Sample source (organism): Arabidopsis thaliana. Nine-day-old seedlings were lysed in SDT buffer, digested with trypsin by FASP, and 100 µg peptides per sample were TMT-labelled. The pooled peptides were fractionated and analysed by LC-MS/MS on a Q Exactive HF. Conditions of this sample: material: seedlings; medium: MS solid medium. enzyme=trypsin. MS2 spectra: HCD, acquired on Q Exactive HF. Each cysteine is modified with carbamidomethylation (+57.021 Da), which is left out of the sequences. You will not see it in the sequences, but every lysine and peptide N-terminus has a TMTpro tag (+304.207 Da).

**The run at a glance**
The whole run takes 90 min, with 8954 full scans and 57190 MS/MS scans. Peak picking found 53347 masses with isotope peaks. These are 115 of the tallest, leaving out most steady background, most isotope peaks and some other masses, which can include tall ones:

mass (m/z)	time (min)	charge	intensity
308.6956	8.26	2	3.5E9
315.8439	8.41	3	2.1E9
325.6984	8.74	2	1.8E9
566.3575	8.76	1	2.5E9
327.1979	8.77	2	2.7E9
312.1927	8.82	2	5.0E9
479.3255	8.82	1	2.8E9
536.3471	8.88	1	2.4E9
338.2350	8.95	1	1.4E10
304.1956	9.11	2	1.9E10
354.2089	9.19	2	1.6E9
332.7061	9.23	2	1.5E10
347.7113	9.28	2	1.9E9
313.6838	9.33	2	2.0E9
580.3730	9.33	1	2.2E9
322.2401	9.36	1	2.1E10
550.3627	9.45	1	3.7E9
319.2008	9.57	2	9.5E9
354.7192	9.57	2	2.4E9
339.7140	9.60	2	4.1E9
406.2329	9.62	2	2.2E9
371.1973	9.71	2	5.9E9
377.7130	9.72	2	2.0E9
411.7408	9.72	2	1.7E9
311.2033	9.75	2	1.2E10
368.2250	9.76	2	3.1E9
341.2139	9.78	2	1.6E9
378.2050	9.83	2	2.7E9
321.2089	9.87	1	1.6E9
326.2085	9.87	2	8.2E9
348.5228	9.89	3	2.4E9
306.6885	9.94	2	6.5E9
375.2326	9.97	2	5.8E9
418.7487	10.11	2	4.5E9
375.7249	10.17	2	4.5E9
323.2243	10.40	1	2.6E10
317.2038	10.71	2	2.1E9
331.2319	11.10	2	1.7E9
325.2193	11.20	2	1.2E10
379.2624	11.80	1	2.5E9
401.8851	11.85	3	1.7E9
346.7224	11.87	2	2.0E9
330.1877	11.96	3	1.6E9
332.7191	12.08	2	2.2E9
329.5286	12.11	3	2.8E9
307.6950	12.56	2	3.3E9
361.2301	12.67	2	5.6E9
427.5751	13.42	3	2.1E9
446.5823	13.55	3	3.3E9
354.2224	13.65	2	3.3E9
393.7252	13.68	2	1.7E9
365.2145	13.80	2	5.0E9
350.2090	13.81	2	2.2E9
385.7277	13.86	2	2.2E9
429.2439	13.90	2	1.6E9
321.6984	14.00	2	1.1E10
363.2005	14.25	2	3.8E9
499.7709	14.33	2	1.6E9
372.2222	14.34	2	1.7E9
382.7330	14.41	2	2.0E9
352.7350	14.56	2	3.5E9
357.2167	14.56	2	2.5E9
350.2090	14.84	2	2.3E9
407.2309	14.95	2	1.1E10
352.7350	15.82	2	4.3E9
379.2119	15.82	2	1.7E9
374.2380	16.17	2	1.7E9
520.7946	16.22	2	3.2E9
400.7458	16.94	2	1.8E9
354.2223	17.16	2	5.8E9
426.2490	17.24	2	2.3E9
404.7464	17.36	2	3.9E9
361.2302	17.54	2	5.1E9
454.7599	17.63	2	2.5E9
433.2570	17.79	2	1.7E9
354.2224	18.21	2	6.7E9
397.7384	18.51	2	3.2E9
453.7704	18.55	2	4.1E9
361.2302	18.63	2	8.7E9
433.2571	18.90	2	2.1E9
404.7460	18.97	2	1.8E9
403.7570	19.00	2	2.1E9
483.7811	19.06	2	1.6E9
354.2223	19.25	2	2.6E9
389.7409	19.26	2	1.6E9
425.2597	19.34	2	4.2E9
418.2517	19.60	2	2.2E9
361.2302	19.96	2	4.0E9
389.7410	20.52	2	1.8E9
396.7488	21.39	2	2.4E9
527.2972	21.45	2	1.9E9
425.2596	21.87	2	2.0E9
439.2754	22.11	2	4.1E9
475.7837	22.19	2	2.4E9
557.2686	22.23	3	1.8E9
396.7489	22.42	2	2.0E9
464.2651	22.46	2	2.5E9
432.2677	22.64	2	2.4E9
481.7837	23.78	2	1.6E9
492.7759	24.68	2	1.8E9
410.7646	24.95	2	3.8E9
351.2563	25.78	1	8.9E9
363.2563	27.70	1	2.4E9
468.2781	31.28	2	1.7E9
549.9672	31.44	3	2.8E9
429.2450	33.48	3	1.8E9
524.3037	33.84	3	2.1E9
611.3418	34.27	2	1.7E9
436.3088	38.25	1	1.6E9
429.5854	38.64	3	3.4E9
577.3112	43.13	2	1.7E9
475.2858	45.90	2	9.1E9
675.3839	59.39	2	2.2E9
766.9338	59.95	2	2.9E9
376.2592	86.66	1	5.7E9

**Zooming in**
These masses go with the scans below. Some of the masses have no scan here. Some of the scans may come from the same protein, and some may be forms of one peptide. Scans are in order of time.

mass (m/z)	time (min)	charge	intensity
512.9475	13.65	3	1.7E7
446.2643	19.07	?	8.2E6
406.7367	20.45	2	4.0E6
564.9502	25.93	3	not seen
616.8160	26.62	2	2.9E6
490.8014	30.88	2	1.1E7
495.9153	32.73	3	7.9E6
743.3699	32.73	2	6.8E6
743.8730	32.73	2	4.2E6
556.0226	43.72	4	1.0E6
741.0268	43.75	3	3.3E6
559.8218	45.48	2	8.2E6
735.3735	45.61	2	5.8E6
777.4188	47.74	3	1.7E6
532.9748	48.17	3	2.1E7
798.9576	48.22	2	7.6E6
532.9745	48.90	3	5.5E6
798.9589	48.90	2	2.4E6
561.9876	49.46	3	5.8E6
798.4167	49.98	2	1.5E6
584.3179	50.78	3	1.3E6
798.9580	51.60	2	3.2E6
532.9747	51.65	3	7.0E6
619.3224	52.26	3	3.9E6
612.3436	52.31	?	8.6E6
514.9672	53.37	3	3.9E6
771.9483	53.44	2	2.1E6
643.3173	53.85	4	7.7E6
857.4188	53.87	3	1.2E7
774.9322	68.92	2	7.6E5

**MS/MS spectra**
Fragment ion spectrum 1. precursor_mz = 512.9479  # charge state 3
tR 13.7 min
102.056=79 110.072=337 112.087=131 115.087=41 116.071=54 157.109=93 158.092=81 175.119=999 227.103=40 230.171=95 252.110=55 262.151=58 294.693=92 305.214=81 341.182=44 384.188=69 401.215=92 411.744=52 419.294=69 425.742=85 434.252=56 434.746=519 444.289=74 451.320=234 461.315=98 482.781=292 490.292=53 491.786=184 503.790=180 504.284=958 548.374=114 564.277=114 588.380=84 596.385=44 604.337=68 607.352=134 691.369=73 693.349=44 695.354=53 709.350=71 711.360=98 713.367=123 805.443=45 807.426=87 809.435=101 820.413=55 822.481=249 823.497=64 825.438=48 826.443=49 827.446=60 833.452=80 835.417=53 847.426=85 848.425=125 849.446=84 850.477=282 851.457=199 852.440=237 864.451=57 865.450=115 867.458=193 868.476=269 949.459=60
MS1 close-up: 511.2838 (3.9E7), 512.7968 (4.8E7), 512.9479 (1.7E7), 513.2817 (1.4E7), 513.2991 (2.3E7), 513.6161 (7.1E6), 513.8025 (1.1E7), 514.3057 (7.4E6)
Match: GQGGSEEHK
ID confidence: high
Competing matches: none close
Marked peaks:
- 102.056: imm. E
- 110.072: imm. H
- 294.693: y2++
- 305.214: whole tag
- 451.320: y1+
- 490.292: b2+
- 588.380: y2+
- 604.337: b4+
- 691.369: b5+
- 820.413: b6+
- 949.459: b7+

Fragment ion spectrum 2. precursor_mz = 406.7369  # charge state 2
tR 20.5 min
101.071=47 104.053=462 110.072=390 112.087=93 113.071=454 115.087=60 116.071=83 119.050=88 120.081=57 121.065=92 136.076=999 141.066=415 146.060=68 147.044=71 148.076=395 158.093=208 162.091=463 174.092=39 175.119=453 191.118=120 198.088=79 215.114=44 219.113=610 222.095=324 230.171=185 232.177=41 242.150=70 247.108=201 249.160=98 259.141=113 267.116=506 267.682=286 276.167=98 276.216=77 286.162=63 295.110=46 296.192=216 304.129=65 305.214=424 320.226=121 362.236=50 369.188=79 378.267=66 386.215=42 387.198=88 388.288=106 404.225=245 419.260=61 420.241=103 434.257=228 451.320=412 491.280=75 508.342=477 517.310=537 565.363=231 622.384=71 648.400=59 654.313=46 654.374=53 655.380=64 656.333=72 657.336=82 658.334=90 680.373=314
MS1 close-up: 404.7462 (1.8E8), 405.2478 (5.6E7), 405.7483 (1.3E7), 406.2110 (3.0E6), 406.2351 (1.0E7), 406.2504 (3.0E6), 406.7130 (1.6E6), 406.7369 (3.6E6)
Match: no reliable match

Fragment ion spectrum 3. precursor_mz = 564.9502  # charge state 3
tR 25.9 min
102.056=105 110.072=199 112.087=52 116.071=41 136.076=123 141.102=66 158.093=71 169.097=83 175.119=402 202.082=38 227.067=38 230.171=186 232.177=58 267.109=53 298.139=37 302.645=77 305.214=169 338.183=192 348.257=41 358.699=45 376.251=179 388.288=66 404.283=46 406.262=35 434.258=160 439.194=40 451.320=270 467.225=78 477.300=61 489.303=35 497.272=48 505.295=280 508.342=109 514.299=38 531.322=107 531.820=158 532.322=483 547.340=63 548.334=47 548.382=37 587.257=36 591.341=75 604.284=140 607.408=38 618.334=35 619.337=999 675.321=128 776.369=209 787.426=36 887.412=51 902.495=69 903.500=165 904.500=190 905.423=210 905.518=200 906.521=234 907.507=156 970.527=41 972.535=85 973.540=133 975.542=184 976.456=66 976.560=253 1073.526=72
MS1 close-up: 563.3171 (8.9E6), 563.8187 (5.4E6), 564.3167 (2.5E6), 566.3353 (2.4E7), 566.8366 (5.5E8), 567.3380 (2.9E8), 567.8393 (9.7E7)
Match: AENPAETAHEYR picked at isotope +1
ID confidence: very high
Competing matches: none close
Marked peaks:
- 102.056: imm. E
- 110.072: imm. H
- 112.087: imm. R-NH3
- 136.076: imm. Y
- 141.102: PA-CO internal
- 158.093: y1-NH3+
- 169.097: PA internal
- 175.119: y1+
- 267.109: HE internal
- 298.139: PAE internal
- 302.645: y4++
- 305.214: whole tag
- 338.183: y2+
- 348.257: a1+
- 376.251: b1+
- 439.194: ETAH internal
- 467.225: y3+
- 477.300: a2+
- 505.295: b2+
- 587.257: y4-NH3+
- 591.341: a3+
- 604.284: y4+
- 619.337: b3+
- 675.321: y5+
- 776.369: y6+
- 787.426: b5+
- 976.456: y8+

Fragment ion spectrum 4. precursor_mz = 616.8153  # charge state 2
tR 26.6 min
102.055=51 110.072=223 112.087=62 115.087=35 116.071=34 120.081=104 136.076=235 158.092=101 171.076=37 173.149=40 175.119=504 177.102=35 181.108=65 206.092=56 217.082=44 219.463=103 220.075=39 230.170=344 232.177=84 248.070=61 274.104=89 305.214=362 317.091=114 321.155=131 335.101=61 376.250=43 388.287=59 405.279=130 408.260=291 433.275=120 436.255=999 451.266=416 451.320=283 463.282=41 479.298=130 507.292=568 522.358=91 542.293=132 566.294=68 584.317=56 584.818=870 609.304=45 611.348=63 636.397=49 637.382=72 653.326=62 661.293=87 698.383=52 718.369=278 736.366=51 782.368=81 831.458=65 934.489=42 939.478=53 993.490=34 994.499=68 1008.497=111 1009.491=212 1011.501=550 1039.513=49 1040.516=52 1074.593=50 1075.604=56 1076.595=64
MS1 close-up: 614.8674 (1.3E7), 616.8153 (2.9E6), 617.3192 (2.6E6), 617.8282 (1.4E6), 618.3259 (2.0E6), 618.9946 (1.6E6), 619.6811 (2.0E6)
Match: QM(+15.99)SDIYR
ID confidence: high
Competing matches: none close
Marked peaks:
- 112.087: imm. R-NH3
- 136.076: imm. Y
- 158.092: y1-NH3+
- 175.119: y1+
- 305.214: whole tag
- 321.155: y2-NH3+
- 405.279: a1+
- 433.275: b1+
- 451.266: y3+
- 566.294: y4+
- 584.818: precursor-CH4SO++
- 653.326: y5+
- 718.369: b4-CH4SO+
- 736.366: y6-CH4SO+
- 782.368: b4+
- 831.458: b5-CH4SO+

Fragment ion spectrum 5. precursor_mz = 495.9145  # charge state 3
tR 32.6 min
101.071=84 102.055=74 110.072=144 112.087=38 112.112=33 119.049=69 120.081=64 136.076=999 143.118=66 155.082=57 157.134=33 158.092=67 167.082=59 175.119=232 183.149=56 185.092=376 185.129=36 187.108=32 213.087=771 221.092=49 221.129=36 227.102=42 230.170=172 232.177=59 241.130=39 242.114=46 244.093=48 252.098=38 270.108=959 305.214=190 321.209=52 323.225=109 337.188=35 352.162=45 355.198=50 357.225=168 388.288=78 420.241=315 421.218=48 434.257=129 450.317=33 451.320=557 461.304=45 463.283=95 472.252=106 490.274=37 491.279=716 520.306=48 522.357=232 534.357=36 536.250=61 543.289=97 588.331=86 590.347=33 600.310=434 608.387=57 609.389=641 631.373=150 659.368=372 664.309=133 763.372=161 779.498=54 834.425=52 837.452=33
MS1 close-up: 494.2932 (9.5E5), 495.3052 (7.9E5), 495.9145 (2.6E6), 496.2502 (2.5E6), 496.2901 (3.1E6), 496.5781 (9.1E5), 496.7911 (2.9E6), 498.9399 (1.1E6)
Match: DAPAYGADVM(+15.99)R
ID confidence: very high
Competing matches: none close
Marked peaks:
- 112.087: imm. R-NH3
- 136.076: imm. Y
- 158.092: y1-NH3+
- 175.119: y1+
- 244.093: GAD internal
- 305.214: whole tag
- 357.225: y3-CH4SO+
- 420.241: b1+
- 421.218: y3+
- 463.283: a2+
- 472.252: y4-CH4SO+
- 491.279: b2+
- 536.250: y4+
- 543.289: y5-CH4SO+
- 588.331: b3+
- 600.310: y6-CH4SO+
- 631.373: a4+
- 659.368: b4+
- 664.309: y6+
- 763.372: y7-CH4SO+

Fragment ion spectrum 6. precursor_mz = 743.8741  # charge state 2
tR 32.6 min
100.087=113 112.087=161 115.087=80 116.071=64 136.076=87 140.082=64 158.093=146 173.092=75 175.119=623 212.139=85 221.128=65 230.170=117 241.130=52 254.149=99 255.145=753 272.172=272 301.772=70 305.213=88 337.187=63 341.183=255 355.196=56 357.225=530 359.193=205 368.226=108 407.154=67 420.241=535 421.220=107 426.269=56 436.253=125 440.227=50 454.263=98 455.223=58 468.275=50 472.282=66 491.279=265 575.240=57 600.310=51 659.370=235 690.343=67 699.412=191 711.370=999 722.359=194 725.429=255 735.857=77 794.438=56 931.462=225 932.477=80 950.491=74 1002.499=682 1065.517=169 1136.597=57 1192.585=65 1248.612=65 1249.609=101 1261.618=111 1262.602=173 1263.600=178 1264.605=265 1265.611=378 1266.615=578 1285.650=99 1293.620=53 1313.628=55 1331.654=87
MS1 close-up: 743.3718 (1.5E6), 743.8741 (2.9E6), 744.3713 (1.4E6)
Match: DAPAYGADVM(+15.99)R picked at isotope +1
ID confidence: very high
Competing matches: none close
Marked peaks:
- 112.087: imm. R-NH3
- 136.076: imm. Y
- 158.093: y1-NH3+
- 175.119: y1+
- 305.213: whole tag
- 357.225: y3-CH4SO+
- 407.154: YGAD internal
- 420.241: b1+
- 421.220: y3+
- 491.279: b2+
- 600.310: y6-CH4SO+
- 659.370: b4+
- 711.370: precursor-CH4SO++
- 931.462: y9-CH4SO+
- 932.477: b7-H2O+
- 950.491: b7+
- 1002.499: y10-CH4SO+
- 1065.517: b8+
- 1293.620: b10-H2O+

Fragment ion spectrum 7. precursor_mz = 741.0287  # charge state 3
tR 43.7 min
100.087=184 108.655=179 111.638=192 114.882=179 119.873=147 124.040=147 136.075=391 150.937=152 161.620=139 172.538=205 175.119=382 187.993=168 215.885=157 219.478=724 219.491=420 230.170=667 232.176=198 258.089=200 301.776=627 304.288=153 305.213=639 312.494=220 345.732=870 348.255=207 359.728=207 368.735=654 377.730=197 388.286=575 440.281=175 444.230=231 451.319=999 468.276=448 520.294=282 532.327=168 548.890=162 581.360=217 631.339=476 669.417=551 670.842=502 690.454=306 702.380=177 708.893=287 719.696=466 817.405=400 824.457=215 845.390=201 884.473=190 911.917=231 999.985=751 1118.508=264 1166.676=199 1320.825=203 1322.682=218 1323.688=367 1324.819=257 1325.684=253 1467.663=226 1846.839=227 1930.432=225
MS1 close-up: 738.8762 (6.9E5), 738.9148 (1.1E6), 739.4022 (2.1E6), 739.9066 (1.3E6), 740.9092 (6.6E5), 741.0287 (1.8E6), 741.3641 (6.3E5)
Match: YYADGEDAYDM(+15.99)RK
ID confidence: very high
Competing matches: none close
Marked peaks:
- 136.075: imm. Y
- 305.213: whole tag
- 345.732: y3-CH4SO++
- 377.730: y3++
- 440.281: a1+
- 451.319: y1+
- 468.276: b1+
- 631.339: b2+
- 690.454: y3-CH4SO+
- 702.380: b3+
- 719.696: precursor-CH4SO+++
- 817.405: b4+

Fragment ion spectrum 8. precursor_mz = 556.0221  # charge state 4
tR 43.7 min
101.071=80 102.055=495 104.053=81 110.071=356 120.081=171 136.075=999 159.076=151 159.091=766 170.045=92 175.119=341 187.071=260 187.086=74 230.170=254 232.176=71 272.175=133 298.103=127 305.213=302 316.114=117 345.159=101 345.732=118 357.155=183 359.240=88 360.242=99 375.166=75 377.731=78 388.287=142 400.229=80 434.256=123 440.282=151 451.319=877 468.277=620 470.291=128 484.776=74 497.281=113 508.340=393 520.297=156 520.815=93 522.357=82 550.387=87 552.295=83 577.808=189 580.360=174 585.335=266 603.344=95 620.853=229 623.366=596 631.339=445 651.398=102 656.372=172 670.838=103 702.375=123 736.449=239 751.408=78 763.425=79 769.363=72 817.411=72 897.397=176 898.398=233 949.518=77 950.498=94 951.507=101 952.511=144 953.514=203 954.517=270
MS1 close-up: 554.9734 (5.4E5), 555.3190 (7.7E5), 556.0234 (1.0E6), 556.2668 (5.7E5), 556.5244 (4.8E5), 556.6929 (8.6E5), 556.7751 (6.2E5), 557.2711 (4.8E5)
Same neutral mass as scan 7, at another charge and at about the same time. The peaks in common include scan 7's b1+, b2+, b3+, b4+, y1+ and y3++.
Match: YYADGEDAYDM(+15.99)RK
ID confidence: very high
Competing matches: none close
Marked peaks:
- 102.055: imm. E
- 104.053: imm. M
- 136.075: imm. Y
- 298.103: EDA-H2O internal
- 305.213: whole tag
- 316.114: EDA internal
- 345.732: y3-CH4SO++
- 377.731: y3++
- 440.282: a1+
- 451.319: y1+
- 468.277: b1+
- 520.297: y6-CH4SO++
- 552.295: y6++
- 603.344: a2+
- 631.339: b2+
- 702.375: b3+
- 736.449: y3-H2O+
- 817.411: b4+

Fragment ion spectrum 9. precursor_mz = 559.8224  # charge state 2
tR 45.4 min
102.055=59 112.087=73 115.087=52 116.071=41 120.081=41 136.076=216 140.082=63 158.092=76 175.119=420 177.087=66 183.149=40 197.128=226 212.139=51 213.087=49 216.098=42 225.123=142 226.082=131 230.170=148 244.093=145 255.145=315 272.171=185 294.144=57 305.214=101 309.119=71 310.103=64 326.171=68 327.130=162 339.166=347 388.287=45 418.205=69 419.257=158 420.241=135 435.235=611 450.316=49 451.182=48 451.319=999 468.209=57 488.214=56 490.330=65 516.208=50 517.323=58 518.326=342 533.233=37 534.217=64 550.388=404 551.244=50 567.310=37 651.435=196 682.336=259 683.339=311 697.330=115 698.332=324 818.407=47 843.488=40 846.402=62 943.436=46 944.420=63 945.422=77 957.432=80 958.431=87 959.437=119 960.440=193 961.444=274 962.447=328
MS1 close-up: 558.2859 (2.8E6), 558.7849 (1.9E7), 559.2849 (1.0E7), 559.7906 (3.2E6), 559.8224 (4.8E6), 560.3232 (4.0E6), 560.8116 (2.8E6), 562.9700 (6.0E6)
Match: no reliable match

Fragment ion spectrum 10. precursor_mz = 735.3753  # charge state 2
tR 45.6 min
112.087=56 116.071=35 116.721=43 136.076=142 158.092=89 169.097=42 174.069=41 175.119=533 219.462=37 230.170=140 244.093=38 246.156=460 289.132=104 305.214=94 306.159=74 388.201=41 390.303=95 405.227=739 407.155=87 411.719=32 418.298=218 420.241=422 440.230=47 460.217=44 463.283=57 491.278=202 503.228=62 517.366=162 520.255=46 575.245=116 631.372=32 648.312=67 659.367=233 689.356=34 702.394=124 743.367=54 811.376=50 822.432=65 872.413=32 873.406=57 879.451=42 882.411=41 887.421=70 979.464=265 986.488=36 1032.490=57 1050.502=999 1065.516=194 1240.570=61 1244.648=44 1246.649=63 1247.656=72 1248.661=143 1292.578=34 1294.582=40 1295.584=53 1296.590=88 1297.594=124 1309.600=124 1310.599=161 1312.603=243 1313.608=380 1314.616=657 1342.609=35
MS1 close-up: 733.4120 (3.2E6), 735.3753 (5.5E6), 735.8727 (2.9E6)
Relative to scan 5, this peptide measures about 15.99 Da lighter. Shared peaks include scan 5's b1+, b2+, b4+ and y1+. Shifted by that mass: scan 5's y3+ to 405.227, y4+ to 520.255, y6+ to 648.312.
Match: DAPAYGADVMR
ID confidence: very high
Competing matches: none close
Marked peaks:
- 112.087: imm. R-NH3
- 136.076: imm. Y
- 158.092: y1-NH3+
- 169.097: AP internal
- 175.119: y1+
- 244.093: GAD internal
- 289.132: y2-NH3+
- 305.214: whole tag
- 306.159: y2+
- 388.201: y3-NH3+
- 405.227: y3+
- 407.155: YGAD internal
- 420.241: b1+
- 460.217: PAYGA internal
- 463.283: a2+
- 491.278: b2+
- 503.228: y4-NH3+
- 520.255: y4+
- 575.245: PAYGAD internal
- 631.372: a4+
- 648.312: y6+
- 659.367: b4+
- 811.376: y7+
- 822.432: b5+
- 879.451: b6+
- 882.411: y8+
- 979.464: y9+
- 1032.490: y10-H2O+
- 1050.502: y10+
- 1065.516: b8+

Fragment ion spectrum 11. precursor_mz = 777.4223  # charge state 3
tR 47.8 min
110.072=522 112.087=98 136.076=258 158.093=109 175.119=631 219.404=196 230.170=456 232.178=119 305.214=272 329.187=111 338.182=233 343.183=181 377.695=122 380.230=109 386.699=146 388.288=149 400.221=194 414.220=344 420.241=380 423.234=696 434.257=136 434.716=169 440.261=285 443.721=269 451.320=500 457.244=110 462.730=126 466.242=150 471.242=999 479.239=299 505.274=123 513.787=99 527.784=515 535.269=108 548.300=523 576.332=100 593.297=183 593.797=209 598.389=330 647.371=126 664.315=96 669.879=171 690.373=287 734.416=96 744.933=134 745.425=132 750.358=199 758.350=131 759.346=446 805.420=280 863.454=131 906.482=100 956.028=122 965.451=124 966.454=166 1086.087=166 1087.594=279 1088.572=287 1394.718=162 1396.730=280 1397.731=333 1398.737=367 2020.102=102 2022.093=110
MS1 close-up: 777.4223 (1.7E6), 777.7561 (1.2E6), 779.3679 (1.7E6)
Match: DGAVTDEKTPLEYQR
ID confidence: very high
Competing matches: none close
Marked peaks:
- 112.087: imm. R-NH3
- 136.076: imm. Y
- 158.093: y1-NH3+
- 175.119: y1+
- 305.214: whole tag
- 420.241: b1+
- 466.242: y3+
- 548.300: b3+
- 647.371: b4+
- 669.879: y8++
- 734.416: y9++
- 805.420: y6+
- 863.454: b6+
- 906.482: y7+
- 956.028: y14++

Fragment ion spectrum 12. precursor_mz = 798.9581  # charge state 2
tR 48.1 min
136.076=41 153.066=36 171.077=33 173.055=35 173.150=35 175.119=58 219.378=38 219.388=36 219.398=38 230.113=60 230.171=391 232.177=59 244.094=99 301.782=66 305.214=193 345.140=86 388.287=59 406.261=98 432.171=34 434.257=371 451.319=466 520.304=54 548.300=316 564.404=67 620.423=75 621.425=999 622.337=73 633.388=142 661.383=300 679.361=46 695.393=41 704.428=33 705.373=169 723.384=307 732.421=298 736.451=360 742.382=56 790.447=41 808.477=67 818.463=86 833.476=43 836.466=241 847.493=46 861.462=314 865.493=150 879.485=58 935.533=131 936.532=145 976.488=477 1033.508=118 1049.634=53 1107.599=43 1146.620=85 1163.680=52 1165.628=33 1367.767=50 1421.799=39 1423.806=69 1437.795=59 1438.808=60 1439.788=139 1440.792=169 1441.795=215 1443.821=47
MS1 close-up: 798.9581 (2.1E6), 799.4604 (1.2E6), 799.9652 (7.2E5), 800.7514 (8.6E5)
Match: ENLAEN(+0.98)GIK
ID confidence: very high
Competing matches: none close
Marked peaks:
- 173.055: N(+0.98)G internal
- 305.214: whole tag
- 406.261: a1+
- 434.257: b1+
- 451.319: y1+
- 520.304: a2+
- 548.300: b2+
- 564.404: y2+
- 621.425: y3+
- 633.388: a3+
- 661.383: b3+
- 704.428: a4+
- 732.421: b4+
- 736.451: y4+
- 790.447: precursor-NH3++
- 861.462: b5+
- 865.493: y5+
- 936.532: y6+
- 976.488: b6+
- 1033.508: b7+

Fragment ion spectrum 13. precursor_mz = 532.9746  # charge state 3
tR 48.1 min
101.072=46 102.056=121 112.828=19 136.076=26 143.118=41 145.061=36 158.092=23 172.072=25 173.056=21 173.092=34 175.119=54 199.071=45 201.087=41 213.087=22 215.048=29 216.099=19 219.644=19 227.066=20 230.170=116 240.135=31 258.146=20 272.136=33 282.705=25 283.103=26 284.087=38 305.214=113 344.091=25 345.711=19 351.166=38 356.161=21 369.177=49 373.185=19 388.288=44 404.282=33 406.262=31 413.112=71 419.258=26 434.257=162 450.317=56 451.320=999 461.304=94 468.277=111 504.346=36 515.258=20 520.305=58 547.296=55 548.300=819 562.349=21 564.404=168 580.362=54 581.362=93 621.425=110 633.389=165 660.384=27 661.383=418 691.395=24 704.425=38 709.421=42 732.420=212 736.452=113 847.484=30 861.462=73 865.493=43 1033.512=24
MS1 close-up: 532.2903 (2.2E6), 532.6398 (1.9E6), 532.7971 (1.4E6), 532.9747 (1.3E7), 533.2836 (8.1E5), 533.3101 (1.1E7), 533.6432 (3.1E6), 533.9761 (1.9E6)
Same neutral mass as scan 12, at another charge and at about the same time. Recurring here: that scan's b4+, b5+, b7+, y1+, y2+, y3+, y4+ and y5+.
Match: ENLAEN(+0.98)GIK
ID confidence: very high
Competing matches: none close
Marked peaks:
- 102.056: imm. E
- 145.061: N(+0.98)G-CO internal
- 173.056: N(+0.98)G internal
- 173.092: AE-CO internal
- 201.087: AE internal
- 282.705: y2++
- 305.214: whole tag
- 406.262: a1+
- 434.257: b1+
- 451.320: y1+
- 520.305: a2+
- 548.300: b2+
- 564.404: y2+
- 621.425: y3+
- 633.389: a3+
- 661.383: b3+
- 704.425: a4+
- 732.420: b4+
- 736.452: y4+
- 847.484: y5-H2O+
- 861.462: b5+
- 865.493: y5+
- 1033.512: b7+

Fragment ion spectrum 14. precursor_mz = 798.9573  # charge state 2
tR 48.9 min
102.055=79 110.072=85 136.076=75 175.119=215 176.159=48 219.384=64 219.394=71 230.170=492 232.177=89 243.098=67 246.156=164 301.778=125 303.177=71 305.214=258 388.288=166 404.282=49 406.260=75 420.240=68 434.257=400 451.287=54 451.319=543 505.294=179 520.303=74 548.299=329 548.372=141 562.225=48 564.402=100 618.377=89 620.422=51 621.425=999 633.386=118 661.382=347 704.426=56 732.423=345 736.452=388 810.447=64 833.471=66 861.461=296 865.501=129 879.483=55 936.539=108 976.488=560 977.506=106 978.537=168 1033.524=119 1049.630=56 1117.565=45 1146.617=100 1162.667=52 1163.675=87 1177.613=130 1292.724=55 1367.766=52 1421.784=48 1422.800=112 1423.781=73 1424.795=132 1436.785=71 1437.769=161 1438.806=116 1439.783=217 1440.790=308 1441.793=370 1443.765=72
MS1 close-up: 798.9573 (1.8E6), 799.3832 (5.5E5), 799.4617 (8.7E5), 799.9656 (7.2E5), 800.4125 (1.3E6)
Same precursor as scan 12. The peaks in common include scan 12's b6+, b7+, y1+, y2+, y3+, y4+, y5+ and y6+.
Match: ENLAEN(+0.98)GIK
ID confidence: very high
Competing matches: none close
Marked peaks:
- 102.055: imm. E
- 305.214: whole tag
- 406.260: a1+
- 434.257: b1+
- 451.319: y1+
- 520.303: a2+
- 548.299: b2+
- 564.402: y2+
- 621.425: y3+
- 633.386: a3+
- 661.382: b3+
- 704.426: a4+
- 732.423: b4+
- 736.452: y4+
- 833.471: a5+
- 861.461: b5+
- 865.501: y5+
- 936.539: y6+
- 976.488: b6+
- 1033.524: b7+
- 1049.630: y7+
- 1163.675: y8+

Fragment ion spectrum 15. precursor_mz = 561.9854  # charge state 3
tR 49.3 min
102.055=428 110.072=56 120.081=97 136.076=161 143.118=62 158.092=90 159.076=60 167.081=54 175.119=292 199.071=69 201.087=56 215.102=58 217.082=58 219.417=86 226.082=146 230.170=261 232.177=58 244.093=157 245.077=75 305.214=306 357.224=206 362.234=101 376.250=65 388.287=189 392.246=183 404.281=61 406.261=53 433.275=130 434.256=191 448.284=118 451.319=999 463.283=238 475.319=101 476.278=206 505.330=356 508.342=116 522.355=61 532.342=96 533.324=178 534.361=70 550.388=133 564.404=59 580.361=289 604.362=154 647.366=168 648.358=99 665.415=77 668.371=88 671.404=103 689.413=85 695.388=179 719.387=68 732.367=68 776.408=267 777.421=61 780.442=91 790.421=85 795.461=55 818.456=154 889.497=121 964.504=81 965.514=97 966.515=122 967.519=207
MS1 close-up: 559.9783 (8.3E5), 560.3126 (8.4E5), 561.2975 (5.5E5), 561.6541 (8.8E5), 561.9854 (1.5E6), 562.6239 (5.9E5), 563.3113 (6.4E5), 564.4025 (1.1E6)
Match: GAVDELGSAEK
ID confidence: high
Competing matches: none close
Marked peaks:
- 102.055: imm. E
- 305.214: whole tag
- 362.234: b1+
- 433.275: b2+
- 451.319: y1+
- 532.342: b3+
- 580.361: y2+
- 647.366: b4+
- 776.408: b5+
- 795.461: y5+
- 889.497: b6+

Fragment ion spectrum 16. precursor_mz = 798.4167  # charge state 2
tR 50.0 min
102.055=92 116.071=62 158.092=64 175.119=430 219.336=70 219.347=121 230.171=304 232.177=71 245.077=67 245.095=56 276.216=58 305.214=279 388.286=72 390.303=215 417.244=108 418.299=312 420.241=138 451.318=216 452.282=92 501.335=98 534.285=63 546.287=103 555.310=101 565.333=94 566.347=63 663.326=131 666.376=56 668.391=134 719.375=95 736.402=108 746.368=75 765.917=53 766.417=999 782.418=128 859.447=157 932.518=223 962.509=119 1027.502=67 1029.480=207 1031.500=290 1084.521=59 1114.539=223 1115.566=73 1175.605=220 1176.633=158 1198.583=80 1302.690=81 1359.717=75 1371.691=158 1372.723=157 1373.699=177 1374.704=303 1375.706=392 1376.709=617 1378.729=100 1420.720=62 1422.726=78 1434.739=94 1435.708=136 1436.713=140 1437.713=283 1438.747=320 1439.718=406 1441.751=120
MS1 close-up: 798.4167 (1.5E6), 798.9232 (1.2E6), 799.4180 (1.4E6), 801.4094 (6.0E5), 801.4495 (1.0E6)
Match: LM(+15.99)PSTAEELER
ID confidence: very high
Competing matches: none close
Marked peaks:
- 102.055: imm. E
- 158.092: y1-NH3+
- 175.119: y1+
- 305.214: whole tag
- 390.303: a1+
- 417.244: y3+
- 418.299: b1+
- 501.335: b2-CH4SO+
- 546.287: y4+
- 565.333: b2+
- 746.368: y6+
- 766.417: precursor-CH4SO++
- 1031.500: y9+
- 1114.539: y10-CH4SO+

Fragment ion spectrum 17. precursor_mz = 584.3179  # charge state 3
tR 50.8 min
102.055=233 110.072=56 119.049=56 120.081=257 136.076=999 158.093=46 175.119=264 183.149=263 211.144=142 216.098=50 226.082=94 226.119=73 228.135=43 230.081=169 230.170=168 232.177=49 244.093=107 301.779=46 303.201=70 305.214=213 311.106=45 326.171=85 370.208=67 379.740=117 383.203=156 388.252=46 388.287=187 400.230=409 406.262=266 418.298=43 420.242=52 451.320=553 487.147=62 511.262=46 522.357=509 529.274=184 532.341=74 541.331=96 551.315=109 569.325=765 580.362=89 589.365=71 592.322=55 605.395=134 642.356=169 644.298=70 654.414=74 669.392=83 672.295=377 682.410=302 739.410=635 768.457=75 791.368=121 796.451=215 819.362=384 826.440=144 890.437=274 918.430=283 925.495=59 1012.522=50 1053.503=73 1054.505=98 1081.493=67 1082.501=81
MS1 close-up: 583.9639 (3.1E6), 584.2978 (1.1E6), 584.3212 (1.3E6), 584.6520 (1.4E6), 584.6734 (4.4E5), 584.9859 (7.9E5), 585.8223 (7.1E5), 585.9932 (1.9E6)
Match: TYINESPIEPQR
ID confidence: high
Competing matches: none close
Marked peaks:
- 102.055: imm. E
- 136.076: imm. Y
- 158.093: y1-NH3+
- 175.119: y1+
- 183.149: PI-CO internal
- 211.144: PI internal
- 216.098: NE-CO internal
- 226.082: NE-H2O internal
- 226.119: PQ internal
- 228.135: IN internal
- 244.093: NE internal
- 305.214: whole tag
- 370.208: y6++
- 383.203: y3-NH3+
- 400.230: y3+
- 406.262: b1+
- 511.262: y4-H2O+
- 529.274: y4+
- 541.331: a2+
- 551.315: b2-H2O+
- 569.325: b2+
- 642.356: y5+
- 654.414: a3+
- 682.410: b3+
- 739.410: y6+
- 768.457: a4+
- 796.451: b4+
- 826.440: y7+
- 925.495: b5+
- 1012.522: b6+

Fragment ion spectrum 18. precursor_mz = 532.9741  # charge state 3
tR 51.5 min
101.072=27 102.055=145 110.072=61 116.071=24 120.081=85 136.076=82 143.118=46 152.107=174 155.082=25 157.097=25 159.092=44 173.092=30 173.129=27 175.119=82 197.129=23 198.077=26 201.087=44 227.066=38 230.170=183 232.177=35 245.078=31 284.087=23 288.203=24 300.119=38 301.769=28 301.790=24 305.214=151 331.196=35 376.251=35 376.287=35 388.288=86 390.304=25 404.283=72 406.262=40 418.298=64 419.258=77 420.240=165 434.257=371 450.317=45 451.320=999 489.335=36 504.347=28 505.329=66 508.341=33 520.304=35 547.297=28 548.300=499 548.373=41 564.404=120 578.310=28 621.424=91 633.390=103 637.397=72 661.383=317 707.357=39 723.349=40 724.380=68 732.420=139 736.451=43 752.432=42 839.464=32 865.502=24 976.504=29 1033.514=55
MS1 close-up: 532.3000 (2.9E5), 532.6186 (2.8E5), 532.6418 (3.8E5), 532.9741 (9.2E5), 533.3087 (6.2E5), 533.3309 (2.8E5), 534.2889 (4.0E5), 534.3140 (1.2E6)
The same neutral mass as scan 14, at another charge, but 3 min later. Recurring here: scan 14's b3+, b4+, b7+, y1+, y2+, y3+, y4+ and y5+.
Match: ENLAEN(+0.98)GIK
ID confidence: very high
Competing matches: none close
Marked peaks:
- 102.055: imm. E
- 173.092: AE-CO internal
- 201.087: AE internal
- 227.066: EN(+0.98)-H2O internal
- 245.078: EN(+0.98) internal
- 305.214: whole tag
- 406.262: a1+
- 434.257: b1+
- 451.320: y1+
- 520.304: a2+
- 548.300: b2+
- 564.404: y2+
- 621.424: y3+
- 633.390: a3+
- 661.383: b3+
- 732.420: b4+
- 736.451: y4+
- 865.502: y5+
- 1033.514: b7+

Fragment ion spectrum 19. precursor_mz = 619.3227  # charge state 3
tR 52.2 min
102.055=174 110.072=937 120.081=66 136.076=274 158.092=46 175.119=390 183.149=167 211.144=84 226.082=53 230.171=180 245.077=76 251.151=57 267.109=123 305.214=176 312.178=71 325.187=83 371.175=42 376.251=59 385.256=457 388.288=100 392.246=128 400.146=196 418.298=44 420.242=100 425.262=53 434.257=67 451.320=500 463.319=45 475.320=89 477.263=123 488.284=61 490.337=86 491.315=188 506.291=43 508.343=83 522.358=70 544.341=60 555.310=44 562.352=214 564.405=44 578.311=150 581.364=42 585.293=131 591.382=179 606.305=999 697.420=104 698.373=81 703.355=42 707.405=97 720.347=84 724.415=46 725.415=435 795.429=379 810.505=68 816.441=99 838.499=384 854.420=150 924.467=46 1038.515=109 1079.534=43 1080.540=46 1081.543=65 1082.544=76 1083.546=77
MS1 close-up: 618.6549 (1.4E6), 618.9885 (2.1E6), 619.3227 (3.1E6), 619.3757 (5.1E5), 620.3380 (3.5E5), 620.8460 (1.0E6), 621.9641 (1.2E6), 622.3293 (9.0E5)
Match: DGEPLNEPLCLHR picked at isotope +2
ID confidence: very high
Competing matches: none close
Marked peaks:
- 102.055: imm. E
- 110.072: imm. H
- 158.092: y1-NH3+
- 175.119: y1+
- 305.214: whole tag
- 312.178: y2+
- 325.187: PLN internal
- 371.175: PLC internal
- 392.246: a1+
- 420.242: b1+
- 425.262: y3+
- 477.263: b2+
- 578.311: a3+
- 585.293: y4+
- 606.305: b3+
- 698.373: y5+
- 703.355: b4+
- 795.429: y6+
- 816.441: b5+
- 924.467: y7+
- 1038.515: y8+

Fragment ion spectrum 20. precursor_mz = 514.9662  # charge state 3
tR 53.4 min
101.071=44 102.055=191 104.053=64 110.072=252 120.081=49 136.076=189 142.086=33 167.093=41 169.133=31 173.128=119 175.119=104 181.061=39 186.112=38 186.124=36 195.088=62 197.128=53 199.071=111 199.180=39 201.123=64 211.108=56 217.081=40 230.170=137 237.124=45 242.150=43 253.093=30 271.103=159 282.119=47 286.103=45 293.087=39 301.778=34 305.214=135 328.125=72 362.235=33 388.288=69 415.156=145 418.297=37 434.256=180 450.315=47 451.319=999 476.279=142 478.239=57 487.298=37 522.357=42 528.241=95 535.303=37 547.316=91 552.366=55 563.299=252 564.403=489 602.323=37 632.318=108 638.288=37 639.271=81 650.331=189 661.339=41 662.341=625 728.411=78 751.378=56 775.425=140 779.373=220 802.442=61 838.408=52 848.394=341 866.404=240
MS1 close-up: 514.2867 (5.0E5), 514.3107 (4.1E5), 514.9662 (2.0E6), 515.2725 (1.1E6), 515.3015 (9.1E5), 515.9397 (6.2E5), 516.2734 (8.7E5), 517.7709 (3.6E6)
Match: EESESLLK
ID confidence: very high
Competing matches: none close
Marked peaks:
- 102.055: imm. E
- 173.128: SL-CO internal
- 199.071: ES-H2O internal
- 201.123: SL internal
- 217.081: ES internal
- 305.214: whole tag
- 434.256: b1+
- 451.319: y1+
- 535.303: a2+
- 563.299: b2+
- 564.403: y2+
- 632.318: b3-H2O+
- 650.331: b3+
- 751.378: a4+
- 779.373: b4+
- 838.408: a5+
- 848.394: b5-H2O+
- 866.404: b5+

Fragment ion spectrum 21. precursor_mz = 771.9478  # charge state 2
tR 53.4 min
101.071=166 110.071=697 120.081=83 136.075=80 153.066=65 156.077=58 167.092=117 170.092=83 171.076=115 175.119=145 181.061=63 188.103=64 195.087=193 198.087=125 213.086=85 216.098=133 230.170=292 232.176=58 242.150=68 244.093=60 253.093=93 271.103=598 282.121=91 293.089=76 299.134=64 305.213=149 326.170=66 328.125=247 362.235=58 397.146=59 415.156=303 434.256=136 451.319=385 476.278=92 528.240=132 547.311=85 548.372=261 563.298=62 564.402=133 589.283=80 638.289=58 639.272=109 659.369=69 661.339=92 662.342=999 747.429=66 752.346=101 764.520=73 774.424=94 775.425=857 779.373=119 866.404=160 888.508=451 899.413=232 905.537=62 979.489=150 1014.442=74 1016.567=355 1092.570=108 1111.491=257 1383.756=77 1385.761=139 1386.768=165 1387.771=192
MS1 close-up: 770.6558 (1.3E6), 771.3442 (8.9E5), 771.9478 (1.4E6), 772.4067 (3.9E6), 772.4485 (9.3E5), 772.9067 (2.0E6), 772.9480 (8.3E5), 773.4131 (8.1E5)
The same neutral mass as scan 20, at another charge and at about the same time. The peaks in common include that scan's b1+, b2+, b4+, b5+, y1+ and y2+.
Match: EESESLLK
ID confidence: high
Competing matches: none close
Marked peaks:
- 305.213: whole tag
- 434.256: b1+
- 451.319: y1+
- 563.298: b2+
- 564.402: y2+
- 764.520: y4+
- 779.373: b4+
- 866.404: b5+
- 979.489: b6+
- 1092.570: b7+

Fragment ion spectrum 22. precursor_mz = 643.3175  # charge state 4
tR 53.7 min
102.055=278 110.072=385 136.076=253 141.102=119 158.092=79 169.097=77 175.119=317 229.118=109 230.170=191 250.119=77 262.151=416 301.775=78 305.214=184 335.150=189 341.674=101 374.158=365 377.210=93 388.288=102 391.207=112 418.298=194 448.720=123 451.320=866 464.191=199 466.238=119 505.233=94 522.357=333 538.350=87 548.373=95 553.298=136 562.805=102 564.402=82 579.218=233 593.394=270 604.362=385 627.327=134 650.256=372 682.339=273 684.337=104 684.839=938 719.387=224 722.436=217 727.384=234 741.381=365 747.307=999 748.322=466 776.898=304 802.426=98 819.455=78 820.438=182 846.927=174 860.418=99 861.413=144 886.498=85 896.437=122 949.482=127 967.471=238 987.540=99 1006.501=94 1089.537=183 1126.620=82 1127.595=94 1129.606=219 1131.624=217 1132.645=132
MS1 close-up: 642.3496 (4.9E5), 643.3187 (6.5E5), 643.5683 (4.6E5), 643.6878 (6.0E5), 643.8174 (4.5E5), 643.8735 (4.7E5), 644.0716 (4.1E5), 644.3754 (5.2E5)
Match: IGEPGQTHEDLAASLPADECR
ID confidence: very high
Competing matches: none close
Marked peaks:
- 102.055: imm. E
- 110.072: imm. H
- 141.102: PA-CO internal
- 158.092: y1-NH3+
- 169.097: PA internal
- 175.119: y1+
- 229.118: DL internal
- 305.214: whole tag
- 335.150: y2+
- 374.158: y6++
- 418.298: b1+
- 464.191: y3+
- 562.805: b8++
- 579.218: y4+
- 604.362: b3+
- 627.327: b9++
- 650.256: y5+
- 684.839: b10++
- 741.381: b11++
- 747.307: y6+
- 776.898: b12++
- 846.927: b14-H2O++
- 886.498: b6+
- 987.540: b7+

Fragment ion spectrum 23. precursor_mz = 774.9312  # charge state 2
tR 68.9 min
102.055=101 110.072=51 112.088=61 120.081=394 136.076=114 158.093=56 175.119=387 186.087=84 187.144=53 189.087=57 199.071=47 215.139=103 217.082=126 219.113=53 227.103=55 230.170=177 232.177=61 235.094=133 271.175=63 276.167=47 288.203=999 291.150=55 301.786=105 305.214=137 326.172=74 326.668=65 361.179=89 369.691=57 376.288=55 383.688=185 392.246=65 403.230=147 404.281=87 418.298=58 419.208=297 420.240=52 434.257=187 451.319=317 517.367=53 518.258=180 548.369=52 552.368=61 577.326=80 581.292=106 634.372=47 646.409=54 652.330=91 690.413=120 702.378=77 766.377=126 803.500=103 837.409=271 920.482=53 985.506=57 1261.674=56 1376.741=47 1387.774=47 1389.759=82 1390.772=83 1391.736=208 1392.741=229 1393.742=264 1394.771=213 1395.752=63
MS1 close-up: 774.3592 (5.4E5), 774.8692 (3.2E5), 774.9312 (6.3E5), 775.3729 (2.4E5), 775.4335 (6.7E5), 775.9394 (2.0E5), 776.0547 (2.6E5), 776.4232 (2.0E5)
Match: SANILLDDDIR
ID confidence: very high
Competing matches: none close
Marked peaks:
- 112.088: imm. R-NH3
- 158.093: y1-NH3+
- 175.119: y1+
- 271.175: y2-NH3+
- 288.203: y2+
- 305.214: whole tag
- 392.246: b1+
- 403.230: y3+
- 518.258: y4+
- 577.326: b3+
- 690.413: b4+
- 803.500: b5+
- 1261.674: b9+

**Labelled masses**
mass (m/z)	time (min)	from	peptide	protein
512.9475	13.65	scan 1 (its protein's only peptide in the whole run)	GQGGSEEHK	DRT101 (rests on one peptide)
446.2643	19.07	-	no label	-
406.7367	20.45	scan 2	no label	-
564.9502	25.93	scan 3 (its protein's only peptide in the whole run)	AENPAETAHEYR picked at isotope +1	PYRE-F (rests on one peptide)
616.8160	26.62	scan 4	QM(+15.99)SDIYR	OVA2
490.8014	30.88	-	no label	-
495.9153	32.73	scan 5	DAPAYGADVM(+15.99)R	OVA2
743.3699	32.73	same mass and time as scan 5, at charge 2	DAPAYGADVM(+15.99)R	OVA2
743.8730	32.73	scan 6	DAPAYGADVM(+15.99)R picked at isotope +1	OVA2
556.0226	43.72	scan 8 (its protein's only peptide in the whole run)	YYADGEDAYDM(+15.99)RK	NAA10 (rests on one peptide)
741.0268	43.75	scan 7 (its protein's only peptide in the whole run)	YYADGEDAYDM(+15.99)RK	NAA10 (rests on one peptide)
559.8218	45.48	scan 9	no label	-
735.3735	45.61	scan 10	DAPAYGADVMR	OVA2
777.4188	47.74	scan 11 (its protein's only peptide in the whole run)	DGAVTDEKTPLEYQR	hypothetical protein (A0A7G2E8P3) (rests on one peptide)
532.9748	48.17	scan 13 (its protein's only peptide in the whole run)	ENLAEN(+0.98)GIK	PYRE-F (rests on one peptide)
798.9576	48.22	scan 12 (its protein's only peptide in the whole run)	ENLAEN(+0.98)GIK	PYRE-F (rests on one peptide)
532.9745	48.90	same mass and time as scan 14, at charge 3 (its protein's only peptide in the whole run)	ENLAEN(+0.98)GIK	PYRE-F (rests on one peptide)
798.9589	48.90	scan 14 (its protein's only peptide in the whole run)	ENLAEN(+0.98)GIK	PYRE-F (rests on one peptide)
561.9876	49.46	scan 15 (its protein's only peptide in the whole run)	GAVDELGSAEK	FH11 (rests on one peptide)
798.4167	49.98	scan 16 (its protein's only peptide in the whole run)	LM(+15.99)PSTAEELER	GH3.17 (rests on one peptide)
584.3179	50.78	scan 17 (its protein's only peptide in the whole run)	TYINESPIEPQR	DDL (rests on one peptide)
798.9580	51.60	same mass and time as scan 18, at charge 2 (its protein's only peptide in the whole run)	ENLAEN(+0.98)GIK	PYRE-F (rests on one peptide)
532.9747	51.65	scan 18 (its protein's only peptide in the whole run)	ENLAEN(+0.98)GIK	PYRE-F (rests on one peptide)
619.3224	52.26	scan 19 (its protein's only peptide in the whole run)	DGEPLNEPLCLHR picked at isotope +2	DDL (rests on one peptide)
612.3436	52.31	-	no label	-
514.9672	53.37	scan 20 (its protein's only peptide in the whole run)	EESESLLK	hypothetical protein (A0A7G2EX61) (rests on one peptide)
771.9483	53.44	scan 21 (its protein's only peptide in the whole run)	EESESLLK	hypothetical protein (A0A7G2EX61) (rests on one peptide)
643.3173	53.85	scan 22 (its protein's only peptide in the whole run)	IGEPGQTHEDLAASLPADECR	ADF3 (rests on one peptide)
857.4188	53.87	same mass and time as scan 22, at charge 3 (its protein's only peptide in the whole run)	IGEPGQTHEDLAASLPADECR	ADF3 (rests on one peptide)
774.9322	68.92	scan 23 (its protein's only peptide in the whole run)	SANILLDDDIR	SRF1 (rests on one peptide)

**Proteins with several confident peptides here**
- Scans 3, 12, 13, 14 and 18: 2 peptides of Uridine 5'-monophosphate synthase (PYRE-F, Q42586). These scans cover residues 156-164 and 452-463 of its 476 residues.
- Scans 4, 5, 6 and 10: 2 peptides of Isoleucine--tRNA ligase, chloroplastic/mitochondrial (OVA2, Q8RXK8). These scans cover residues 746-756 and 777-783 of its 1093 residues.
- Scans 17 and 19: 2 peptides of FHA domain-containing protein DDL (DDL, Q8W4D8). These scans cover residues 203-215 and 275-286 of its 314 residues.